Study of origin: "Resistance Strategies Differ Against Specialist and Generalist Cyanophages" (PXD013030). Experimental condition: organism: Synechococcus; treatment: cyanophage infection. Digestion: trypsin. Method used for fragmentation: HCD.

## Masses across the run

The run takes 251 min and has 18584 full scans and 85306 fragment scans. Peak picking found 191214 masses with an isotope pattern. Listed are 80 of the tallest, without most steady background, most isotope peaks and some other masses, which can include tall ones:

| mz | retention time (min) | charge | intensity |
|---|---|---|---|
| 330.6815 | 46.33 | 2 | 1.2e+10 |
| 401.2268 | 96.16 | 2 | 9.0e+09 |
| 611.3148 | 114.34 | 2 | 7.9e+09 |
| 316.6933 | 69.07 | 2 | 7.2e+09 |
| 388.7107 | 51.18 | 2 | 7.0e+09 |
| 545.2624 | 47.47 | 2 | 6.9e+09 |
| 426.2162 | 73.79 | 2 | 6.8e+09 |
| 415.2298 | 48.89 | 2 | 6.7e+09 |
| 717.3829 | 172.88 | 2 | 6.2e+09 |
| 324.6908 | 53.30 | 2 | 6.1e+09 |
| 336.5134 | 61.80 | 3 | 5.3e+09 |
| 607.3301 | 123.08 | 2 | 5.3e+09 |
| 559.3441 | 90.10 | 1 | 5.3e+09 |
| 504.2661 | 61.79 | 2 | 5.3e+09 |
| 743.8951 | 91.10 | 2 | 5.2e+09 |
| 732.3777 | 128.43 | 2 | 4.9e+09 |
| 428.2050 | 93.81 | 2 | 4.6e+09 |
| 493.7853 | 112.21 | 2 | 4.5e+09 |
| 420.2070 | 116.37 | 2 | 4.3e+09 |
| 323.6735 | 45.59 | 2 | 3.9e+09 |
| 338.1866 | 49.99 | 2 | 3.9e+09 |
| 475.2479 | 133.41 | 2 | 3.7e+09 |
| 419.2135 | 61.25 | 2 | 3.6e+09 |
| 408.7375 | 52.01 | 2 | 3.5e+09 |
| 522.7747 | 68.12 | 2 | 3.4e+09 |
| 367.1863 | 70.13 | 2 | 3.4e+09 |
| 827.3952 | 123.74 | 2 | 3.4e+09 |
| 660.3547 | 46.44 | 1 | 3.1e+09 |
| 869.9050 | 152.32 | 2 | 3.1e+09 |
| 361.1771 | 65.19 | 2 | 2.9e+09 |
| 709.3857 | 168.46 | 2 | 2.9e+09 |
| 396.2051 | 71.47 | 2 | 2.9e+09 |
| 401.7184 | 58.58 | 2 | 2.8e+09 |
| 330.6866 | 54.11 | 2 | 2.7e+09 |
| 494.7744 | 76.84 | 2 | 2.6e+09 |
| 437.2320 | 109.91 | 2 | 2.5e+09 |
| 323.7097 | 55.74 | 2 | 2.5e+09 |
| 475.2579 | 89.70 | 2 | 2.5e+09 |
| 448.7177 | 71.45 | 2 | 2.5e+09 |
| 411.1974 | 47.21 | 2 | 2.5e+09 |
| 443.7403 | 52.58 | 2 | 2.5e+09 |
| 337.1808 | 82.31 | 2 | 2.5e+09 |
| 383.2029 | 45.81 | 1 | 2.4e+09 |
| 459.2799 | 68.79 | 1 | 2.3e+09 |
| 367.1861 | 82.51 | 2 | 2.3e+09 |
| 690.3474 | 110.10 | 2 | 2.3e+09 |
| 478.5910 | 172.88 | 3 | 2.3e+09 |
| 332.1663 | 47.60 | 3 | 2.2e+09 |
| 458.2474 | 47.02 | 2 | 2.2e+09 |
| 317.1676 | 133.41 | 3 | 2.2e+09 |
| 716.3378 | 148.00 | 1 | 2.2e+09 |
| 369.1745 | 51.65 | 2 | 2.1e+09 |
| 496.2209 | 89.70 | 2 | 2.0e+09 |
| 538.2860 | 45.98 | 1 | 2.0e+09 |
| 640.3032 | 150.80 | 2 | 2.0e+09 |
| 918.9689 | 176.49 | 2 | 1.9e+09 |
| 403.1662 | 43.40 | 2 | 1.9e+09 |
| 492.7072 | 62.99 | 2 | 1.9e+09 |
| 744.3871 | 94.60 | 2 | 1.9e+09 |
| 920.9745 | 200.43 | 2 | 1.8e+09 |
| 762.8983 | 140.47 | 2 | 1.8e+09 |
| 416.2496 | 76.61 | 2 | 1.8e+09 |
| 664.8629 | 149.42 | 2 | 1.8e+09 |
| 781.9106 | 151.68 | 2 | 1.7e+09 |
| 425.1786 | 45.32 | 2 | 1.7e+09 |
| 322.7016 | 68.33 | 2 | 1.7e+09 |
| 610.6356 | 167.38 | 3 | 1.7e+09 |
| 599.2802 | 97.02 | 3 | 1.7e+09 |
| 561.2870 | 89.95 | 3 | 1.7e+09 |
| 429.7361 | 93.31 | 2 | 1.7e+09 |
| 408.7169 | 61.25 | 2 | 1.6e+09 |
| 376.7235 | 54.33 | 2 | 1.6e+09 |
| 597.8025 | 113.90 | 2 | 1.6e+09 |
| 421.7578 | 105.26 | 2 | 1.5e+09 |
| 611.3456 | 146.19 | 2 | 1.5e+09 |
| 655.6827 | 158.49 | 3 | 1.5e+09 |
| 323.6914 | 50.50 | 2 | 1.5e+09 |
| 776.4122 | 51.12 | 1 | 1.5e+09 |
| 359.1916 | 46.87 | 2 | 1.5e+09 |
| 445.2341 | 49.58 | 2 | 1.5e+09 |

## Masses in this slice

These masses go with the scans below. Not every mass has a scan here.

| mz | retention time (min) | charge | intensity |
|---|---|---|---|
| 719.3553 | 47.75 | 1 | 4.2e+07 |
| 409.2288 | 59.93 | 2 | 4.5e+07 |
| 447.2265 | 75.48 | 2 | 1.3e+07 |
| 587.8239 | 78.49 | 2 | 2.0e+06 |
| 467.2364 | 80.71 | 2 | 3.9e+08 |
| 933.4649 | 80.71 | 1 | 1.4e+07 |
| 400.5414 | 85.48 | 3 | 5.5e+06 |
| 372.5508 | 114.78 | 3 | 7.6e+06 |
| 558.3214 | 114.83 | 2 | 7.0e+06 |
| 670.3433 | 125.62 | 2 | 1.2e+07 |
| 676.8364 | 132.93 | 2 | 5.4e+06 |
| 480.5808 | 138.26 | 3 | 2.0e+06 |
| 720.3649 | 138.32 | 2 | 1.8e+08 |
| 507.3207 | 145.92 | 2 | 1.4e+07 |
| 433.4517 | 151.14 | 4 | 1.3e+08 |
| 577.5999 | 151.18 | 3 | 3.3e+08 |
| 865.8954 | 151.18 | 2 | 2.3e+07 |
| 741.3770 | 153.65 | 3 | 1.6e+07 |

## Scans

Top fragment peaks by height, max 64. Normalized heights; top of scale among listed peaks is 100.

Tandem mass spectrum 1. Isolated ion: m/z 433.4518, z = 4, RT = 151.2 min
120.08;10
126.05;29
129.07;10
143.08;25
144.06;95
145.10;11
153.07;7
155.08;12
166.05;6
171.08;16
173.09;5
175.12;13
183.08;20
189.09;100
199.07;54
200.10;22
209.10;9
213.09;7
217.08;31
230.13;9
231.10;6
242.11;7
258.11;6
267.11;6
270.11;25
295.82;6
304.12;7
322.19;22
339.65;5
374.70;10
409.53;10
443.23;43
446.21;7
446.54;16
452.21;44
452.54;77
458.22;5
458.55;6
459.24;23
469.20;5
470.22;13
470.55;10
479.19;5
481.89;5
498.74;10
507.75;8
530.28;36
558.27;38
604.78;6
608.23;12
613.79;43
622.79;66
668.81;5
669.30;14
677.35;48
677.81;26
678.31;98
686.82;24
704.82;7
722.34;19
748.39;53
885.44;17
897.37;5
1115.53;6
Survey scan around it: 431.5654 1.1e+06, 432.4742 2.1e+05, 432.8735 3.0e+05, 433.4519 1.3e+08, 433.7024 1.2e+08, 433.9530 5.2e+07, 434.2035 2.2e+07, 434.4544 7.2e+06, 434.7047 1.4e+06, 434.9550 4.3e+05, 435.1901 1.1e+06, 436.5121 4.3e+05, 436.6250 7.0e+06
Peak assignments:
120.08	immonium F
143.08	AA internal
145.10	TA-CO internal
155.08	TA-H2O internal
173.09	TA internal
175.12	y1
189.09	a2
199.07	b2-H2O
200.10	AQ internal
209.10	HA internal
213.09	ET-H2O internal
217.08	b2
230.13	y3 2+
231.10	ET internal
258.11	QE internal
267.11	EH internal
270.11	b3-H2O
295.82	y7 3+
322.19	y2
374.70	y6 2+
443.23	y7 2+
458.22	y11 3+
458.55	y11 3+ iso1
459.24	y3
469.20	b5-H2O
481.89	y12 3+
498.74	y8-H2O 2+
507.75	y8 2+
530.28	y4
558.27	y9 2+
613.79	y10-H2O 2+
622.79	y10 2+
677.35	y5
677.81	y11-H2O 2+
678.31	y11-NH3 2+
686.82	y11 2+
722.34	y12 2+
748.39	y6
885.44	y7
1115.53	y9
Assignment: DTAAQETEHAFAHFR (confidence 99%)

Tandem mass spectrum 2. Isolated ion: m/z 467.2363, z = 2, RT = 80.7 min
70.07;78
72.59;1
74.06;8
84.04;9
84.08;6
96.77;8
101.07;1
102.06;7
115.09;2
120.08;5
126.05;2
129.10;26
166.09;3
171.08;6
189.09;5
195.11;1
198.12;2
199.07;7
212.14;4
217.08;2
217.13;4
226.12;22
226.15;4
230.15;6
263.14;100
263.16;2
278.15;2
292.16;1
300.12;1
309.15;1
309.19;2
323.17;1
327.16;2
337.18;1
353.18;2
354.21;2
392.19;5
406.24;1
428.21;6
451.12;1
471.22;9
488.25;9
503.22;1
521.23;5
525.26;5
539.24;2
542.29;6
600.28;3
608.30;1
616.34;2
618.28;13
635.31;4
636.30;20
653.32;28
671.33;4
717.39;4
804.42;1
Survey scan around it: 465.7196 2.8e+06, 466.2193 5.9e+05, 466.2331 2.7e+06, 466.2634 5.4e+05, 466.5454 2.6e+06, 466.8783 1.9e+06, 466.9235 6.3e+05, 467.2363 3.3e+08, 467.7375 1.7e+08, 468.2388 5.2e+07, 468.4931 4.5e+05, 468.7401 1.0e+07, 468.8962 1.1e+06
Peak assignments:
70.07	immonium P
74.06	immonium T
84.04	immonium E-H2O
84.08	immonium K-NH3
101.07	immonium Q
102.06	a1
120.08	immonium F
166.09	y1
189.09	a2
198.12	PQ-CO internal
199.07	b2-H2O
212.14	TK-H2O internal
217.08	b2
226.12	PQ internal
226.15	KP internal
230.15	TK internal
263.14	y2
300.12	b3-H2O
323.17	PQP internal
327.16	b6-H2O 2+
354.21	KPQ internal
428.21	b4-H2O
471.22	y4-NH3
488.25	y4
525.26	b5-H2O
616.34	y5
653.32	b6-H2O
671.33	b6
717.39	y6
804.42	y7
Assignment: ESTKPQPF (confidence 99%)

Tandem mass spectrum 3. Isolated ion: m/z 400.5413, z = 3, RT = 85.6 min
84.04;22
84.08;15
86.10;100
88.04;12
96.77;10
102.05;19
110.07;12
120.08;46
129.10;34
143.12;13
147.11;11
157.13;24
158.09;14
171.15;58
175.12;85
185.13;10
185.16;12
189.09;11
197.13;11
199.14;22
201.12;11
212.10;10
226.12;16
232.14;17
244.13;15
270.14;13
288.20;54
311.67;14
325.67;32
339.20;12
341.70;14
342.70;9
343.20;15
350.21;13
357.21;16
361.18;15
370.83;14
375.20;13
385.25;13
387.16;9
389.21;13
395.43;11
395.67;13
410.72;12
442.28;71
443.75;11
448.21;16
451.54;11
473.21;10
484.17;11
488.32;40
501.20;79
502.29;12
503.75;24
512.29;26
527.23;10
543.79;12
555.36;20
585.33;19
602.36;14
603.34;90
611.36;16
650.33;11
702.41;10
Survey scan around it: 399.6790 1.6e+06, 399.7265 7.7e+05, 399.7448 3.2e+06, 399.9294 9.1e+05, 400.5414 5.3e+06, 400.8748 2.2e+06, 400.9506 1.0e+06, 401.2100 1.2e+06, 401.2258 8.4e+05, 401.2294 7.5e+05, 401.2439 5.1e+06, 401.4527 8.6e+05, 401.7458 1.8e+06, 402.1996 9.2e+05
Peak assignments:
86.10	immonium L/I
88.04	a1
158.09	y1-NH3
175.12	y1
288.20	y2
341.70	y6-NH3 2+
350.21	y6 2+
387.16	b3
473.21	a4
484.17	b4-NH3
488.32	y4
501.20	b4
585.33	y5-NH3
602.36	y5
Assignment: DRDNPNSLIR (confidence 99%)

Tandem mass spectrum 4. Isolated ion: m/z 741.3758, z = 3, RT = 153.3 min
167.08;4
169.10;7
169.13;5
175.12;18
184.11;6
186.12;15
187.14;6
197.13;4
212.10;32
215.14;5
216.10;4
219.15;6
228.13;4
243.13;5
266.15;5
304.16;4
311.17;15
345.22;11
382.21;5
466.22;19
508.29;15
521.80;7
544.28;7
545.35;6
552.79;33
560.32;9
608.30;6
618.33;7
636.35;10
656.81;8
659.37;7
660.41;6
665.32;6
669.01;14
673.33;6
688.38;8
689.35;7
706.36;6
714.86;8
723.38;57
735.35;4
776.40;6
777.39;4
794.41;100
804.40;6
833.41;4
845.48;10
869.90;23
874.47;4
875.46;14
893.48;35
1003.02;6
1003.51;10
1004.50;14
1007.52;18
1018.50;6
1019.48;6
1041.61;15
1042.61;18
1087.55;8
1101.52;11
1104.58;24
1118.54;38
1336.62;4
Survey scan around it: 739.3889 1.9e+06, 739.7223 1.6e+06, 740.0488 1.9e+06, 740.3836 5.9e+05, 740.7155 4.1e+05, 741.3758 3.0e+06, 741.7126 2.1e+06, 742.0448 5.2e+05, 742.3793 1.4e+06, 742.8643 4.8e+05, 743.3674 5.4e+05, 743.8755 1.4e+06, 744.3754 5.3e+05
Peak assignments:
175.12	y1
184.11	NP-CO internal
212.10	NP internal
216.10	NT internal
219.15	a2
228.13	LN internal
311.17	PNV internal
345.22	y3
382.21	PNVA internal
508.29	y4
544.28	y10-NH3 2+
545.35	b4
552.79	y10 2+
560.32	FK[+57.0215]LN internal
608.30	b10 2+
636.35	y5
656.81	b11-NH3 2+
665.32	b11 2+
706.36	y6-NH3
714.86	b12 2+
723.38	y6
776.40	y7-H2O
777.39	y7-NH3
794.41	y7
875.46	b7
893.48	y8
1004.50	b8
1007.52	y9
1087.55	y10-NH3
1101.52	b9-NH3
1104.58	y10
1118.54	b9
Assignment: VFK[+57.0215]LNTDENPNVASQYGIR (confidence 35%) / [+57.0215]-VFKLNTDENPNVASQYGIR (confidence 30%) / none of these (confidence 35%)
The fragments leave the site open.

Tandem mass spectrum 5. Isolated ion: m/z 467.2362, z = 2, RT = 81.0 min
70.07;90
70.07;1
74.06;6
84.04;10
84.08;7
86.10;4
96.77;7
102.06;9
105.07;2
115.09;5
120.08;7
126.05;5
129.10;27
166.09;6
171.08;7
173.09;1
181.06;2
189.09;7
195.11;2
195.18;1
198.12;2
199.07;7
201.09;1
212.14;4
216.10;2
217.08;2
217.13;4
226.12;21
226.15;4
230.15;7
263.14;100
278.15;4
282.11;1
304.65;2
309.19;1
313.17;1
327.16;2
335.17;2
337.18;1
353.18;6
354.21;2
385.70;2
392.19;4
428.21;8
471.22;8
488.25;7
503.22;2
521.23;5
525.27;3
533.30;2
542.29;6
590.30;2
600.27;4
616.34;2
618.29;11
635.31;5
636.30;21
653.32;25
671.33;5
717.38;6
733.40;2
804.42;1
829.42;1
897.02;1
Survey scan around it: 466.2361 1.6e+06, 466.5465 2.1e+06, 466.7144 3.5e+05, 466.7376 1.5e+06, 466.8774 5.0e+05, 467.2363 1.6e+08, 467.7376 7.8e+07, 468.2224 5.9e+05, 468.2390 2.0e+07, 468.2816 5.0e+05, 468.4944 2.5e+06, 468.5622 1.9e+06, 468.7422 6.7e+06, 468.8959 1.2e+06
Same precursor as scan 2 and at about the same time. Recurring here: scan 2's b2, b6, y1, y2, y4, y5, y6 and y7.
Peak assignments:
70.07	immonium P
74.06	immonium T
84.04	immonium E-H2O
84.08	immonium K-NH3
102.06	a1
120.08	immonium F
166.09	y1
189.09	a2
198.12	PQ-CO internal
199.07	b2-H2O
212.14	TK-H2O internal
217.08	b2
226.12	PQ internal
226.15	KP internal
230.15	TK internal
263.14	y2
327.16	b6-H2O 2+
354.21	KPQ internal
428.21	b4-H2O
471.22	y4-NH3
488.25	y4
525.27	b5-H2O
616.34	y5
653.32	b6-H2O
671.33	b6
717.38	y6
804.42	y7
Assignment: ESTKPQPF (confidence 99%)

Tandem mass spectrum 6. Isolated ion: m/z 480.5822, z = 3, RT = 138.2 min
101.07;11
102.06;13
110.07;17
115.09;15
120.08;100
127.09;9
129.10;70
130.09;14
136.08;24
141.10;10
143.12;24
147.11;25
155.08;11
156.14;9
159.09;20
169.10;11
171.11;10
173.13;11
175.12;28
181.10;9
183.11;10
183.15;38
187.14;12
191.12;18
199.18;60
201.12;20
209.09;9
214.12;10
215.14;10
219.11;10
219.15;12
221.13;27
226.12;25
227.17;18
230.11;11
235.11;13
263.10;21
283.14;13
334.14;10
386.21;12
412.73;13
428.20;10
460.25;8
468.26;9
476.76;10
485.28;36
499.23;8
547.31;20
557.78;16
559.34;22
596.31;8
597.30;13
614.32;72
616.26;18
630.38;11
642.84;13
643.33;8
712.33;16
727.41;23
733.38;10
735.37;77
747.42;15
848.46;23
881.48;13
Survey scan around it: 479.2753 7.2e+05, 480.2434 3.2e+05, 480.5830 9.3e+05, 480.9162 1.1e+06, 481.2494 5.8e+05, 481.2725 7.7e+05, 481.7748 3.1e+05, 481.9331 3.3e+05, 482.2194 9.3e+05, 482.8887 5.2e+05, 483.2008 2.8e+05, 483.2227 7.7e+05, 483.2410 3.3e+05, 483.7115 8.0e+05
Peak assignments:
101.07	immonium Q
102.06	immonium E
120.08	immonium F
230.11	y2
235.11	a2
263.10	b2
283.14	PQG internal
334.14	b3
386.21	y3
412.73	y7 2+
468.26	y4-NH3
485.28	y4
596.31	y5-H2O
597.30	y5-NH3
614.32	y5
616.26	b6
727.41	y6
881.48	y8
Assignment: FDAPQGPIEVRPN (confidence 99%)

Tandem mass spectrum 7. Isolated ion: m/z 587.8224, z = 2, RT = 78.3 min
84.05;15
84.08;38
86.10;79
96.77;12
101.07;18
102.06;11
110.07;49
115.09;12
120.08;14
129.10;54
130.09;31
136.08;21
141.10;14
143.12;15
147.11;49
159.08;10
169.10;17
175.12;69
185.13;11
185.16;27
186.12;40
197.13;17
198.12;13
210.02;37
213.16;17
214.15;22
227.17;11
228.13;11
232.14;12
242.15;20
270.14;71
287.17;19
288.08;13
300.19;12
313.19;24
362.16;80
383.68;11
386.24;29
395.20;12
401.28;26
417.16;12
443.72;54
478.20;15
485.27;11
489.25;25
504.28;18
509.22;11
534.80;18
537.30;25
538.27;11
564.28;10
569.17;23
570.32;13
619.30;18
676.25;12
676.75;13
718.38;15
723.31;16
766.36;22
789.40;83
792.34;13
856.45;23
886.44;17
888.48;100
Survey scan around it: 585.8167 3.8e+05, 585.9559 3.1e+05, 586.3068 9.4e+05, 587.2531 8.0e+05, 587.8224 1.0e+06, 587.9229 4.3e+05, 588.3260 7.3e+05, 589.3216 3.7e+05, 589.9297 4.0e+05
Peak assignments:
84.05	immonium E-H2O
86.10	immonium L/I
102.06	immonium E
175.12	y1
270.14	b2-NH3
287.17	b2
386.24	b3
504.28	y4
537.30	y9 2+
619.30	y5
718.38	y6
789.40	y7
888.48	y8
Assignment: TK[+57.0215]VAVDSIER (confidence 65%) / [+57.0215]-TKVAVDSIER (confidence 10%) / none of these (confidence 25%)
The fragments leave the site open.

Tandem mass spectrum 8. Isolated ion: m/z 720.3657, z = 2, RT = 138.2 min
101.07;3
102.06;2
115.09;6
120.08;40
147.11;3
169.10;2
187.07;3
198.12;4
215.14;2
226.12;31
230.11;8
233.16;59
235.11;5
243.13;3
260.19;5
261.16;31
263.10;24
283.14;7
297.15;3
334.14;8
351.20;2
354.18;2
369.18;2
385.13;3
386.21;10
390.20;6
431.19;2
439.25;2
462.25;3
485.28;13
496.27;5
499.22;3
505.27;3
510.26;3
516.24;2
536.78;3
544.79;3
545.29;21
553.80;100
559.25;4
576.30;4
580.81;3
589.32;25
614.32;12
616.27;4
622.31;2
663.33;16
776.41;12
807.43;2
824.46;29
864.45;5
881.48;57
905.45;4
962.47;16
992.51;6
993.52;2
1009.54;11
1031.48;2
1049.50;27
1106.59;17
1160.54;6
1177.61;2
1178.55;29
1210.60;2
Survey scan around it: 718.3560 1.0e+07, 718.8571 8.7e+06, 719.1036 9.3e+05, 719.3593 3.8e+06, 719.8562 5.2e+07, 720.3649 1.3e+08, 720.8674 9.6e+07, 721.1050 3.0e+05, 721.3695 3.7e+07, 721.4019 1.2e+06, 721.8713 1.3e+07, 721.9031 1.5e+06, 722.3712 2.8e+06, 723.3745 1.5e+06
The same neutral mass as scan 6, at another charge and at about the same time. Recurring here: that scan's b2, b3, b6, y2, y3, y4, y5 and y8.
Peak assignments:
101.07	immonium Q
102.06	immonium E
120.08	immonium F
169.10	AP internal
187.07	DA internal
198.12	PQ-CO internal
215.14	IE-CO internal
226.12	PQ internal
230.11	y2
235.11	a2
243.13	IE internal
263.10	b2
283.14	PQG internal
297.15	APQ internal
334.14	b3
354.18	APQG internal
369.18	y3-NH3
386.21	y3
431.19	b4
485.28	y4
496.27	y9-H2O 2+
505.27	y9 2+
544.79	y10-H2O 2+
545.29	y10-NH3 2+
553.80	y10 2+
559.25	b5
580.81	y11-NH3 2+
589.32	y11 2+
614.32	y5
616.27	b6
622.31	PQGPIE internal
807.43	y7-NH3
824.46	y7
864.45	y8-NH3
881.48	y8
992.51	y9-NH3
1009.54	y9
1106.59	y10
Assignment: FDAPQGPIEVRPN (confidence 99%)

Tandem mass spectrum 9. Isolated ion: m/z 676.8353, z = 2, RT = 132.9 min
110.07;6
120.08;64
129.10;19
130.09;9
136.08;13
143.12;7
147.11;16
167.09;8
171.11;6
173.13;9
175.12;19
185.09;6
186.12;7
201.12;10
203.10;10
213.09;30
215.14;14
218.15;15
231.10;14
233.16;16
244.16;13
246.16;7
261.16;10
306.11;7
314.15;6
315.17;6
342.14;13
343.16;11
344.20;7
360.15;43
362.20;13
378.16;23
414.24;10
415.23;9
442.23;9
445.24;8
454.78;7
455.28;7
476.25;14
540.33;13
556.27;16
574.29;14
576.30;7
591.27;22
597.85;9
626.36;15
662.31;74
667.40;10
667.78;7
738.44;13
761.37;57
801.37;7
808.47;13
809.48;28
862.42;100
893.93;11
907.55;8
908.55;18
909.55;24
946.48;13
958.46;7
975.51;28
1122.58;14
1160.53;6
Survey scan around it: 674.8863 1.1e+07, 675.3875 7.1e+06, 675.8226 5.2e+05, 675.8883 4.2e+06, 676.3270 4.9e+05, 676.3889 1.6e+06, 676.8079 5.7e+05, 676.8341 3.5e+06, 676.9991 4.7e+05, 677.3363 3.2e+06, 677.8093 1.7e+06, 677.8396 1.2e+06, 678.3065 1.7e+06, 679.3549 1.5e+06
Peak assignments:
120.08	immonium F
129.10	y1-H2O
130.09	y1-NH3
143.12	VA-CO internal
147.11	y1
171.11	VA internal
201.12	y2-NH3
203.10	a2
213.09	b2-H2O
215.14	LT internal
218.15	y2
231.10	b2
233.16	FL-CO internal
261.16	FL internal
360.15	b3-H2O
362.20	y4
378.16	b3
476.25	y5
574.29	b5-H2O
591.27	y6
662.31	y7
761.37	y8
862.42	y9
975.51	y10
1122.58	y11
Assignment: ETFLTVADNSGAK (confidence 99%)

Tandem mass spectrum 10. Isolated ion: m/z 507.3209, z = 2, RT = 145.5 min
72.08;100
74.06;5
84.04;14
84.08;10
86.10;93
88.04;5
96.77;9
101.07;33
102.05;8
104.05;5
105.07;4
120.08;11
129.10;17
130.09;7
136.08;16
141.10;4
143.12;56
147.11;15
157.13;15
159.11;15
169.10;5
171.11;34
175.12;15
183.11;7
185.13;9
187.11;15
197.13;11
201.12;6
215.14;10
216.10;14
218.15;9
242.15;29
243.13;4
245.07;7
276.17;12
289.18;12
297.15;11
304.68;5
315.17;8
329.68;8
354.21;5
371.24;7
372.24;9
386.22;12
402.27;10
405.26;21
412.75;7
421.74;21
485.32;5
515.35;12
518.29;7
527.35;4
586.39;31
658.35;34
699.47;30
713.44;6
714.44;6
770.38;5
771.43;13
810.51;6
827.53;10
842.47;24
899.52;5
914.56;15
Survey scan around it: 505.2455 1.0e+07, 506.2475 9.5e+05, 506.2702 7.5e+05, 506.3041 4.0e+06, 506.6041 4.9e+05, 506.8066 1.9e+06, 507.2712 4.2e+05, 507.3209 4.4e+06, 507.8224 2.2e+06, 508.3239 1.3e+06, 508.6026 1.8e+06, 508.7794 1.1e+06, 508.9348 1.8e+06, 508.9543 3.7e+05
Peak assignments:
72.08	immonium V
84.04	immonium Q-NH3
84.08	immonium K-NH3
86.10	immonium L/I
101.07	immonium Q
129.10	y1-H2O
130.09	y1-NH3
147.11	y1
157.13	LA-CO internal
159.11	a2
169.10	b2-H2O
185.13	LA internal
187.11	b2
201.12	y2-NH3
216.10	SQ internal
218.15	y2
242.15	QL internal
289.18	y3
297.15	b3-H2O
315.17	b3
402.27	y4
515.35	y5
586.39	y6
699.47	y7
810.51	y8-NH3
827.53	y8
914.56	y9
Assignment: VSQLALLAAK (confidence 99%)

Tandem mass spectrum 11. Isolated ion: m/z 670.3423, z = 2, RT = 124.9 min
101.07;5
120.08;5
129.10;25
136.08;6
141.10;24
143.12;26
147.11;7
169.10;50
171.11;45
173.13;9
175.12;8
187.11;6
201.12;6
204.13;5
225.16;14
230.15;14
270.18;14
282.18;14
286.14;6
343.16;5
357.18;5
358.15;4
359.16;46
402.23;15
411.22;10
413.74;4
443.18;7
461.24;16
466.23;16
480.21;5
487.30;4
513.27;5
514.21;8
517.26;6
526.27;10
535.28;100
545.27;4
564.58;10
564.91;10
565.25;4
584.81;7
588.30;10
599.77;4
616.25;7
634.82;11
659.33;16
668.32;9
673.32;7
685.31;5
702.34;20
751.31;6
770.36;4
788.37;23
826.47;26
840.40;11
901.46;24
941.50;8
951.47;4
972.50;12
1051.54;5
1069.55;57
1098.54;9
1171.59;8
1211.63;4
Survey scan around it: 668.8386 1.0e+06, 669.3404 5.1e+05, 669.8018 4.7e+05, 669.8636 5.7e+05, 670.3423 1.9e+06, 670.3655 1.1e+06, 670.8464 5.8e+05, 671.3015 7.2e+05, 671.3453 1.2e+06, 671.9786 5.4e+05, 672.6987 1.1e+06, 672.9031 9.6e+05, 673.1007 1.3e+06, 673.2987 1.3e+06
Peak assignments:
101.07	immonium Q
141.10	a2
169.10	b2
175.12	y1
413.74	y7 2+
487.30	y4
514.21	b5
634.82	y11 2+
826.47	y7
941.50	y8
1171.59	y10
Assignment: APTEDPEIAQLR (confidence 99%)

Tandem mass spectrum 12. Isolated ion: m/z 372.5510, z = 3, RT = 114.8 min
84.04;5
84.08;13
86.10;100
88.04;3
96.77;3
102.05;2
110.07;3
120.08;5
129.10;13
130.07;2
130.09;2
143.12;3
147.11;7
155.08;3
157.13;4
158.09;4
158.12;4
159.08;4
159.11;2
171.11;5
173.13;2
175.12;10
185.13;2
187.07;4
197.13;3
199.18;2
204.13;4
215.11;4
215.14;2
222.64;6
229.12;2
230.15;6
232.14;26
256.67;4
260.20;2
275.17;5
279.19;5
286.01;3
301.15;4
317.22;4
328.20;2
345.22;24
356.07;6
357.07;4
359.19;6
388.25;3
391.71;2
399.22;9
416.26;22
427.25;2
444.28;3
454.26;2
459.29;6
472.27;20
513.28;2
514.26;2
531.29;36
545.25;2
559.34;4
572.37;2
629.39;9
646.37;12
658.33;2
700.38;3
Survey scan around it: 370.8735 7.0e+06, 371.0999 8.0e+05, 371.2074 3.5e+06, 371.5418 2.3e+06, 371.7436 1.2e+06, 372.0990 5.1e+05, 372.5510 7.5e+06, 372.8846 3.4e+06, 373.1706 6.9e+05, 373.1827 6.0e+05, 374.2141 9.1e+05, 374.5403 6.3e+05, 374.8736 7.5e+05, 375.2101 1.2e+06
Peak assignments:
84.04	immonium E-H2O
84.08	immonium K-NH3
86.10	immonium L/I
88.04	immonium D
102.05	immonium E
143.12	LG-CO internal
157.13	AL-CO internal
158.09	y1-NH3
159.08	DA-CO internal
171.11	LG internal
175.12	y1
185.13	AL internal
187.07	DA internal
215.11	y2-NH3
229.12	ID internal
230.15	b2
232.14	y2
328.20	y3-NH3
345.22	y3
359.19	b3
416.26	y4
444.28	a4
454.26	b4-H2O
472.27	b4
513.28	y5-H2O
514.26	y5-NH3
531.29	y5
700.38	b6
Assignment: TKEIIDALGR (confidence 99%)

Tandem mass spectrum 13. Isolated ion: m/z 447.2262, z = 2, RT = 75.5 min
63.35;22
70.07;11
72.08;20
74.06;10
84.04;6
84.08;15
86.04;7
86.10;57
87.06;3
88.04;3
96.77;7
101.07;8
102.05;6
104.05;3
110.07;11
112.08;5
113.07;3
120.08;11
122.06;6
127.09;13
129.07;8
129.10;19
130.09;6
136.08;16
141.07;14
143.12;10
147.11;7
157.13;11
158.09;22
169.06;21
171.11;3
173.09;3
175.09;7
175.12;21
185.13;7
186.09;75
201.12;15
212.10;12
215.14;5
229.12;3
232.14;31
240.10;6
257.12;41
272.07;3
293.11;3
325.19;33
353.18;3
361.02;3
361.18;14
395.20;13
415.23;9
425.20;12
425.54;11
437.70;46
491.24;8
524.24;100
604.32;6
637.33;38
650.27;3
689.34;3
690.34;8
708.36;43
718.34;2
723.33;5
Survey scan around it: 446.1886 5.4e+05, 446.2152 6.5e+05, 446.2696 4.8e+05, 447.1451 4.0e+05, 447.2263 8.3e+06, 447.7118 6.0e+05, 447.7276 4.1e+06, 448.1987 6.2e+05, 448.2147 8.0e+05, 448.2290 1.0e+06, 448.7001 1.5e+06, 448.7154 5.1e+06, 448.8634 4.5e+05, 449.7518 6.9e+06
Peak assignments:
84.04	immonium E-H2O
86.10	immonium L/I
87.06	immonium N
102.05	immonium E
136.08	immonium Y
157.13	AL-CO internal
158.09	a2
169.06	b2-NH3
175.12	y1
185.13	AL internal
186.09	b2
232.14	y2
240.10	b3-NH3
257.12	b3
293.11	YE internal
353.18	b4-NH3
361.18	y3
524.24	y4
637.33	y5
708.36	y6
Assignment: ANALYEGR (confidence 99%)

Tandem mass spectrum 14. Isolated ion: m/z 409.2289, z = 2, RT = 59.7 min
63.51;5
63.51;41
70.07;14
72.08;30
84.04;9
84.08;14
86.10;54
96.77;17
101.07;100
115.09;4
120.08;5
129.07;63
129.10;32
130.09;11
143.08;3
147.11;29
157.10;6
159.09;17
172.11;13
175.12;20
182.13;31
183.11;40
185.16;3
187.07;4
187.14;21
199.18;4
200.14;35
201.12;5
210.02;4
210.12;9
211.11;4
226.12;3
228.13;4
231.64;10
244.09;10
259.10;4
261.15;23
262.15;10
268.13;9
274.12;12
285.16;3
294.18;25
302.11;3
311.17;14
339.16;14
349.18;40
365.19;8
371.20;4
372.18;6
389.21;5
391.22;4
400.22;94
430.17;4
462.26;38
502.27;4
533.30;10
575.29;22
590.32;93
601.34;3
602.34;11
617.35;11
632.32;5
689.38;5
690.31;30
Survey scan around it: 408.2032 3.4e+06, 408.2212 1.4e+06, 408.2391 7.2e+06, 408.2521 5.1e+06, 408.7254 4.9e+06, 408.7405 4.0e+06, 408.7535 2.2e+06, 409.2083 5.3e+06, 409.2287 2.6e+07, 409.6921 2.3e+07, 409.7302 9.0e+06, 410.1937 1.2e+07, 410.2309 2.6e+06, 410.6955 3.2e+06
Peak assignments:
72.08	immonium V
84.04	immonium Q-NH3
86.10	immonium L/I
101.07	a1
129.07	GA internal
129.10	VG-CO internal
157.10	VG internal
175.12	y1
183.11	LS-H2O internal
200.14	a2
201.12	LS internal
210.12	b2-H2O
211.11	b2-NH3
228.13	b2
231.64	y4 2+
262.15	y2
268.13	b3-NH3
285.16	b3
339.16	b4-NH3
349.18	y3
400.22	precursor-H2O 2+
462.26	y4
533.30	y5
590.32	y6
Assignment: QVGALSSR (confidence 99%)

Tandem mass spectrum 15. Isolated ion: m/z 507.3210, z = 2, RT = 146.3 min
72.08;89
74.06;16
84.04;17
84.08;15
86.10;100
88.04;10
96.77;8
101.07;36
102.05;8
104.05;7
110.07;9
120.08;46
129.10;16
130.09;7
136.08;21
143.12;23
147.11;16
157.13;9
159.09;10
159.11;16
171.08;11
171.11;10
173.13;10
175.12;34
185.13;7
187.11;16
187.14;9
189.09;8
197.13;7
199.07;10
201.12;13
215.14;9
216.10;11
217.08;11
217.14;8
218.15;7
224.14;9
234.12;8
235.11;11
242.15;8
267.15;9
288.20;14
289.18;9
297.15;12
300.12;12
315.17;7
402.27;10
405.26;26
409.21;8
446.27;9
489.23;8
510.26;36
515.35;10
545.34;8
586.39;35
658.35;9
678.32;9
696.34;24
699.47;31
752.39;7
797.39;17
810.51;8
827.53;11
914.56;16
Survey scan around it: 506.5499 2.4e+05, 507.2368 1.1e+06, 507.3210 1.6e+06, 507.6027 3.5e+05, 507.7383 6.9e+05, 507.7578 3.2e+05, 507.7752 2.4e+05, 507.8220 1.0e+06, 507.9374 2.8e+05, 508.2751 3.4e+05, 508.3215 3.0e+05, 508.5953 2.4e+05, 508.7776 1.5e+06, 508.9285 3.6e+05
Same precursor as scan 10. Shared peaks include that scan's y2, y3, y4, y5, y6, y7, y8 and y9.
Peak assignments:
72.08	immonium V
84.04	immonium Q-NH3
84.08	immonium K-NH3
86.10	immonium L/I
101.07	immonium Q
129.10	y1-H2O
130.09	y1-NH3
147.11	y1
159.11	a2
187.11	b2
201.12	y2-NH3
218.15	y2
289.18	y3
297.15	b3-H2O
315.17	b3
402.27	y4
515.35	y5
586.39	y6
699.47	y7
810.51	y8-NH3
827.53	y8
914.56	y9
Assignment: VSQLALLAAK (confidence 99%)

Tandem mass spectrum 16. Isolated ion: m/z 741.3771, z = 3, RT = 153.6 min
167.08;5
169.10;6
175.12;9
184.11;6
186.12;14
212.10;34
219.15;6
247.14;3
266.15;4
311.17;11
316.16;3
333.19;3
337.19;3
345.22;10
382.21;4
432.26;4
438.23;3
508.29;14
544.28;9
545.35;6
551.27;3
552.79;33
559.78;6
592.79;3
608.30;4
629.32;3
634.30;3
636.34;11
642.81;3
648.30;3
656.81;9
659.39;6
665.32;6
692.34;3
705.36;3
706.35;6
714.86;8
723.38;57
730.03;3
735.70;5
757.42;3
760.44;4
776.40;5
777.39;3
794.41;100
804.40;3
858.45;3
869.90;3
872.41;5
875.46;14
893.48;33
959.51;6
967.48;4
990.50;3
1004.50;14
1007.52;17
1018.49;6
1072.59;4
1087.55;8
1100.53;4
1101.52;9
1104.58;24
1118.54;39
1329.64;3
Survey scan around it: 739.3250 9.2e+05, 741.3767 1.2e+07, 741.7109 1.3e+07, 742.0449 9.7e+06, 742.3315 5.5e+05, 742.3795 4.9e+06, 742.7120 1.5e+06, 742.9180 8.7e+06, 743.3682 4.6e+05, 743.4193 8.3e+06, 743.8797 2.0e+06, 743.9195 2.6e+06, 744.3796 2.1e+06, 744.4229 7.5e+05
Peak assignments:
175.12	y1
184.11	NP-CO internal
212.10	NP internal
219.15	a2
247.14	b2
311.17	PNV internal
333.19	FK[+57.0215] internal
345.22	y3
382.21	PNVA internal
432.26	b3
438.23	b7 2+
508.29	y4
544.28	y10-NH3 2+
545.35	b4
551.27	b9-NH3 2+
552.79	y10 2+
559.78	b9 2+
608.30	b10 2+
636.34	y5
656.81	b11-NH3 2+
659.39	b5
665.32	b11 2+
706.35	y6-NH3
714.86	b12 2+
723.38	y6
735.70	precursor-NH3 3+
776.40	y7-H2O
777.39	y7-NH3
794.41	y7
875.46	b7
893.48	y8
990.50	y9-NH3
1004.50	b8
1007.52	y9
1087.55	y10-NH3
1100.53	b9-H2O
1101.52	b9-NH3
1104.58	y10
1118.54	b9
1329.64	b11
Assignment: VFK[+57.0215]LNTDENPNVASQYGIR (confidence 85%) / none of these (confidence 15%)

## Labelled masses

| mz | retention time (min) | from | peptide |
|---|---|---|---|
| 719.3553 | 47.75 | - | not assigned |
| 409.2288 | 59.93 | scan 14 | QVGALSSR |
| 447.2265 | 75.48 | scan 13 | ANALYEGR |
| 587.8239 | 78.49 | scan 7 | TK[+57.0215]VAVDSIER (uncertain) |
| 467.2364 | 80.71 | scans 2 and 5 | ESTKPQPF |
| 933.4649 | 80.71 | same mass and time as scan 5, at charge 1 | ESTKPQPF |
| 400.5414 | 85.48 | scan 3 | DRDNPNSLIR |
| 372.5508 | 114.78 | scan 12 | TKEIIDALGR |
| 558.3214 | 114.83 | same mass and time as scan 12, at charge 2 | TKEIIDALGR |
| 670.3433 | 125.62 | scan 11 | APTEDPEIAQLR |
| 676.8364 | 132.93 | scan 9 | ETFLTVADNSGAK |
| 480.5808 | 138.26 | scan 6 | FDAPQGPIEVRPN |
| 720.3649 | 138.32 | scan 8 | FDAPQGPIEVRPN |
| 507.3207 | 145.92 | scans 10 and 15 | VSQLALLAAK |
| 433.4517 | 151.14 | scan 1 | DTAAQETEHAFAHFR |
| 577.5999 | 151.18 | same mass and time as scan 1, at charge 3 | DTAAQETEHAFAHFR |
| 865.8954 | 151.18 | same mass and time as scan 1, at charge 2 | DTAAQETEHAFAHFR |
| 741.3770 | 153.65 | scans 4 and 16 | VFK[+57.0215]LNTDENPNVASQYGIR |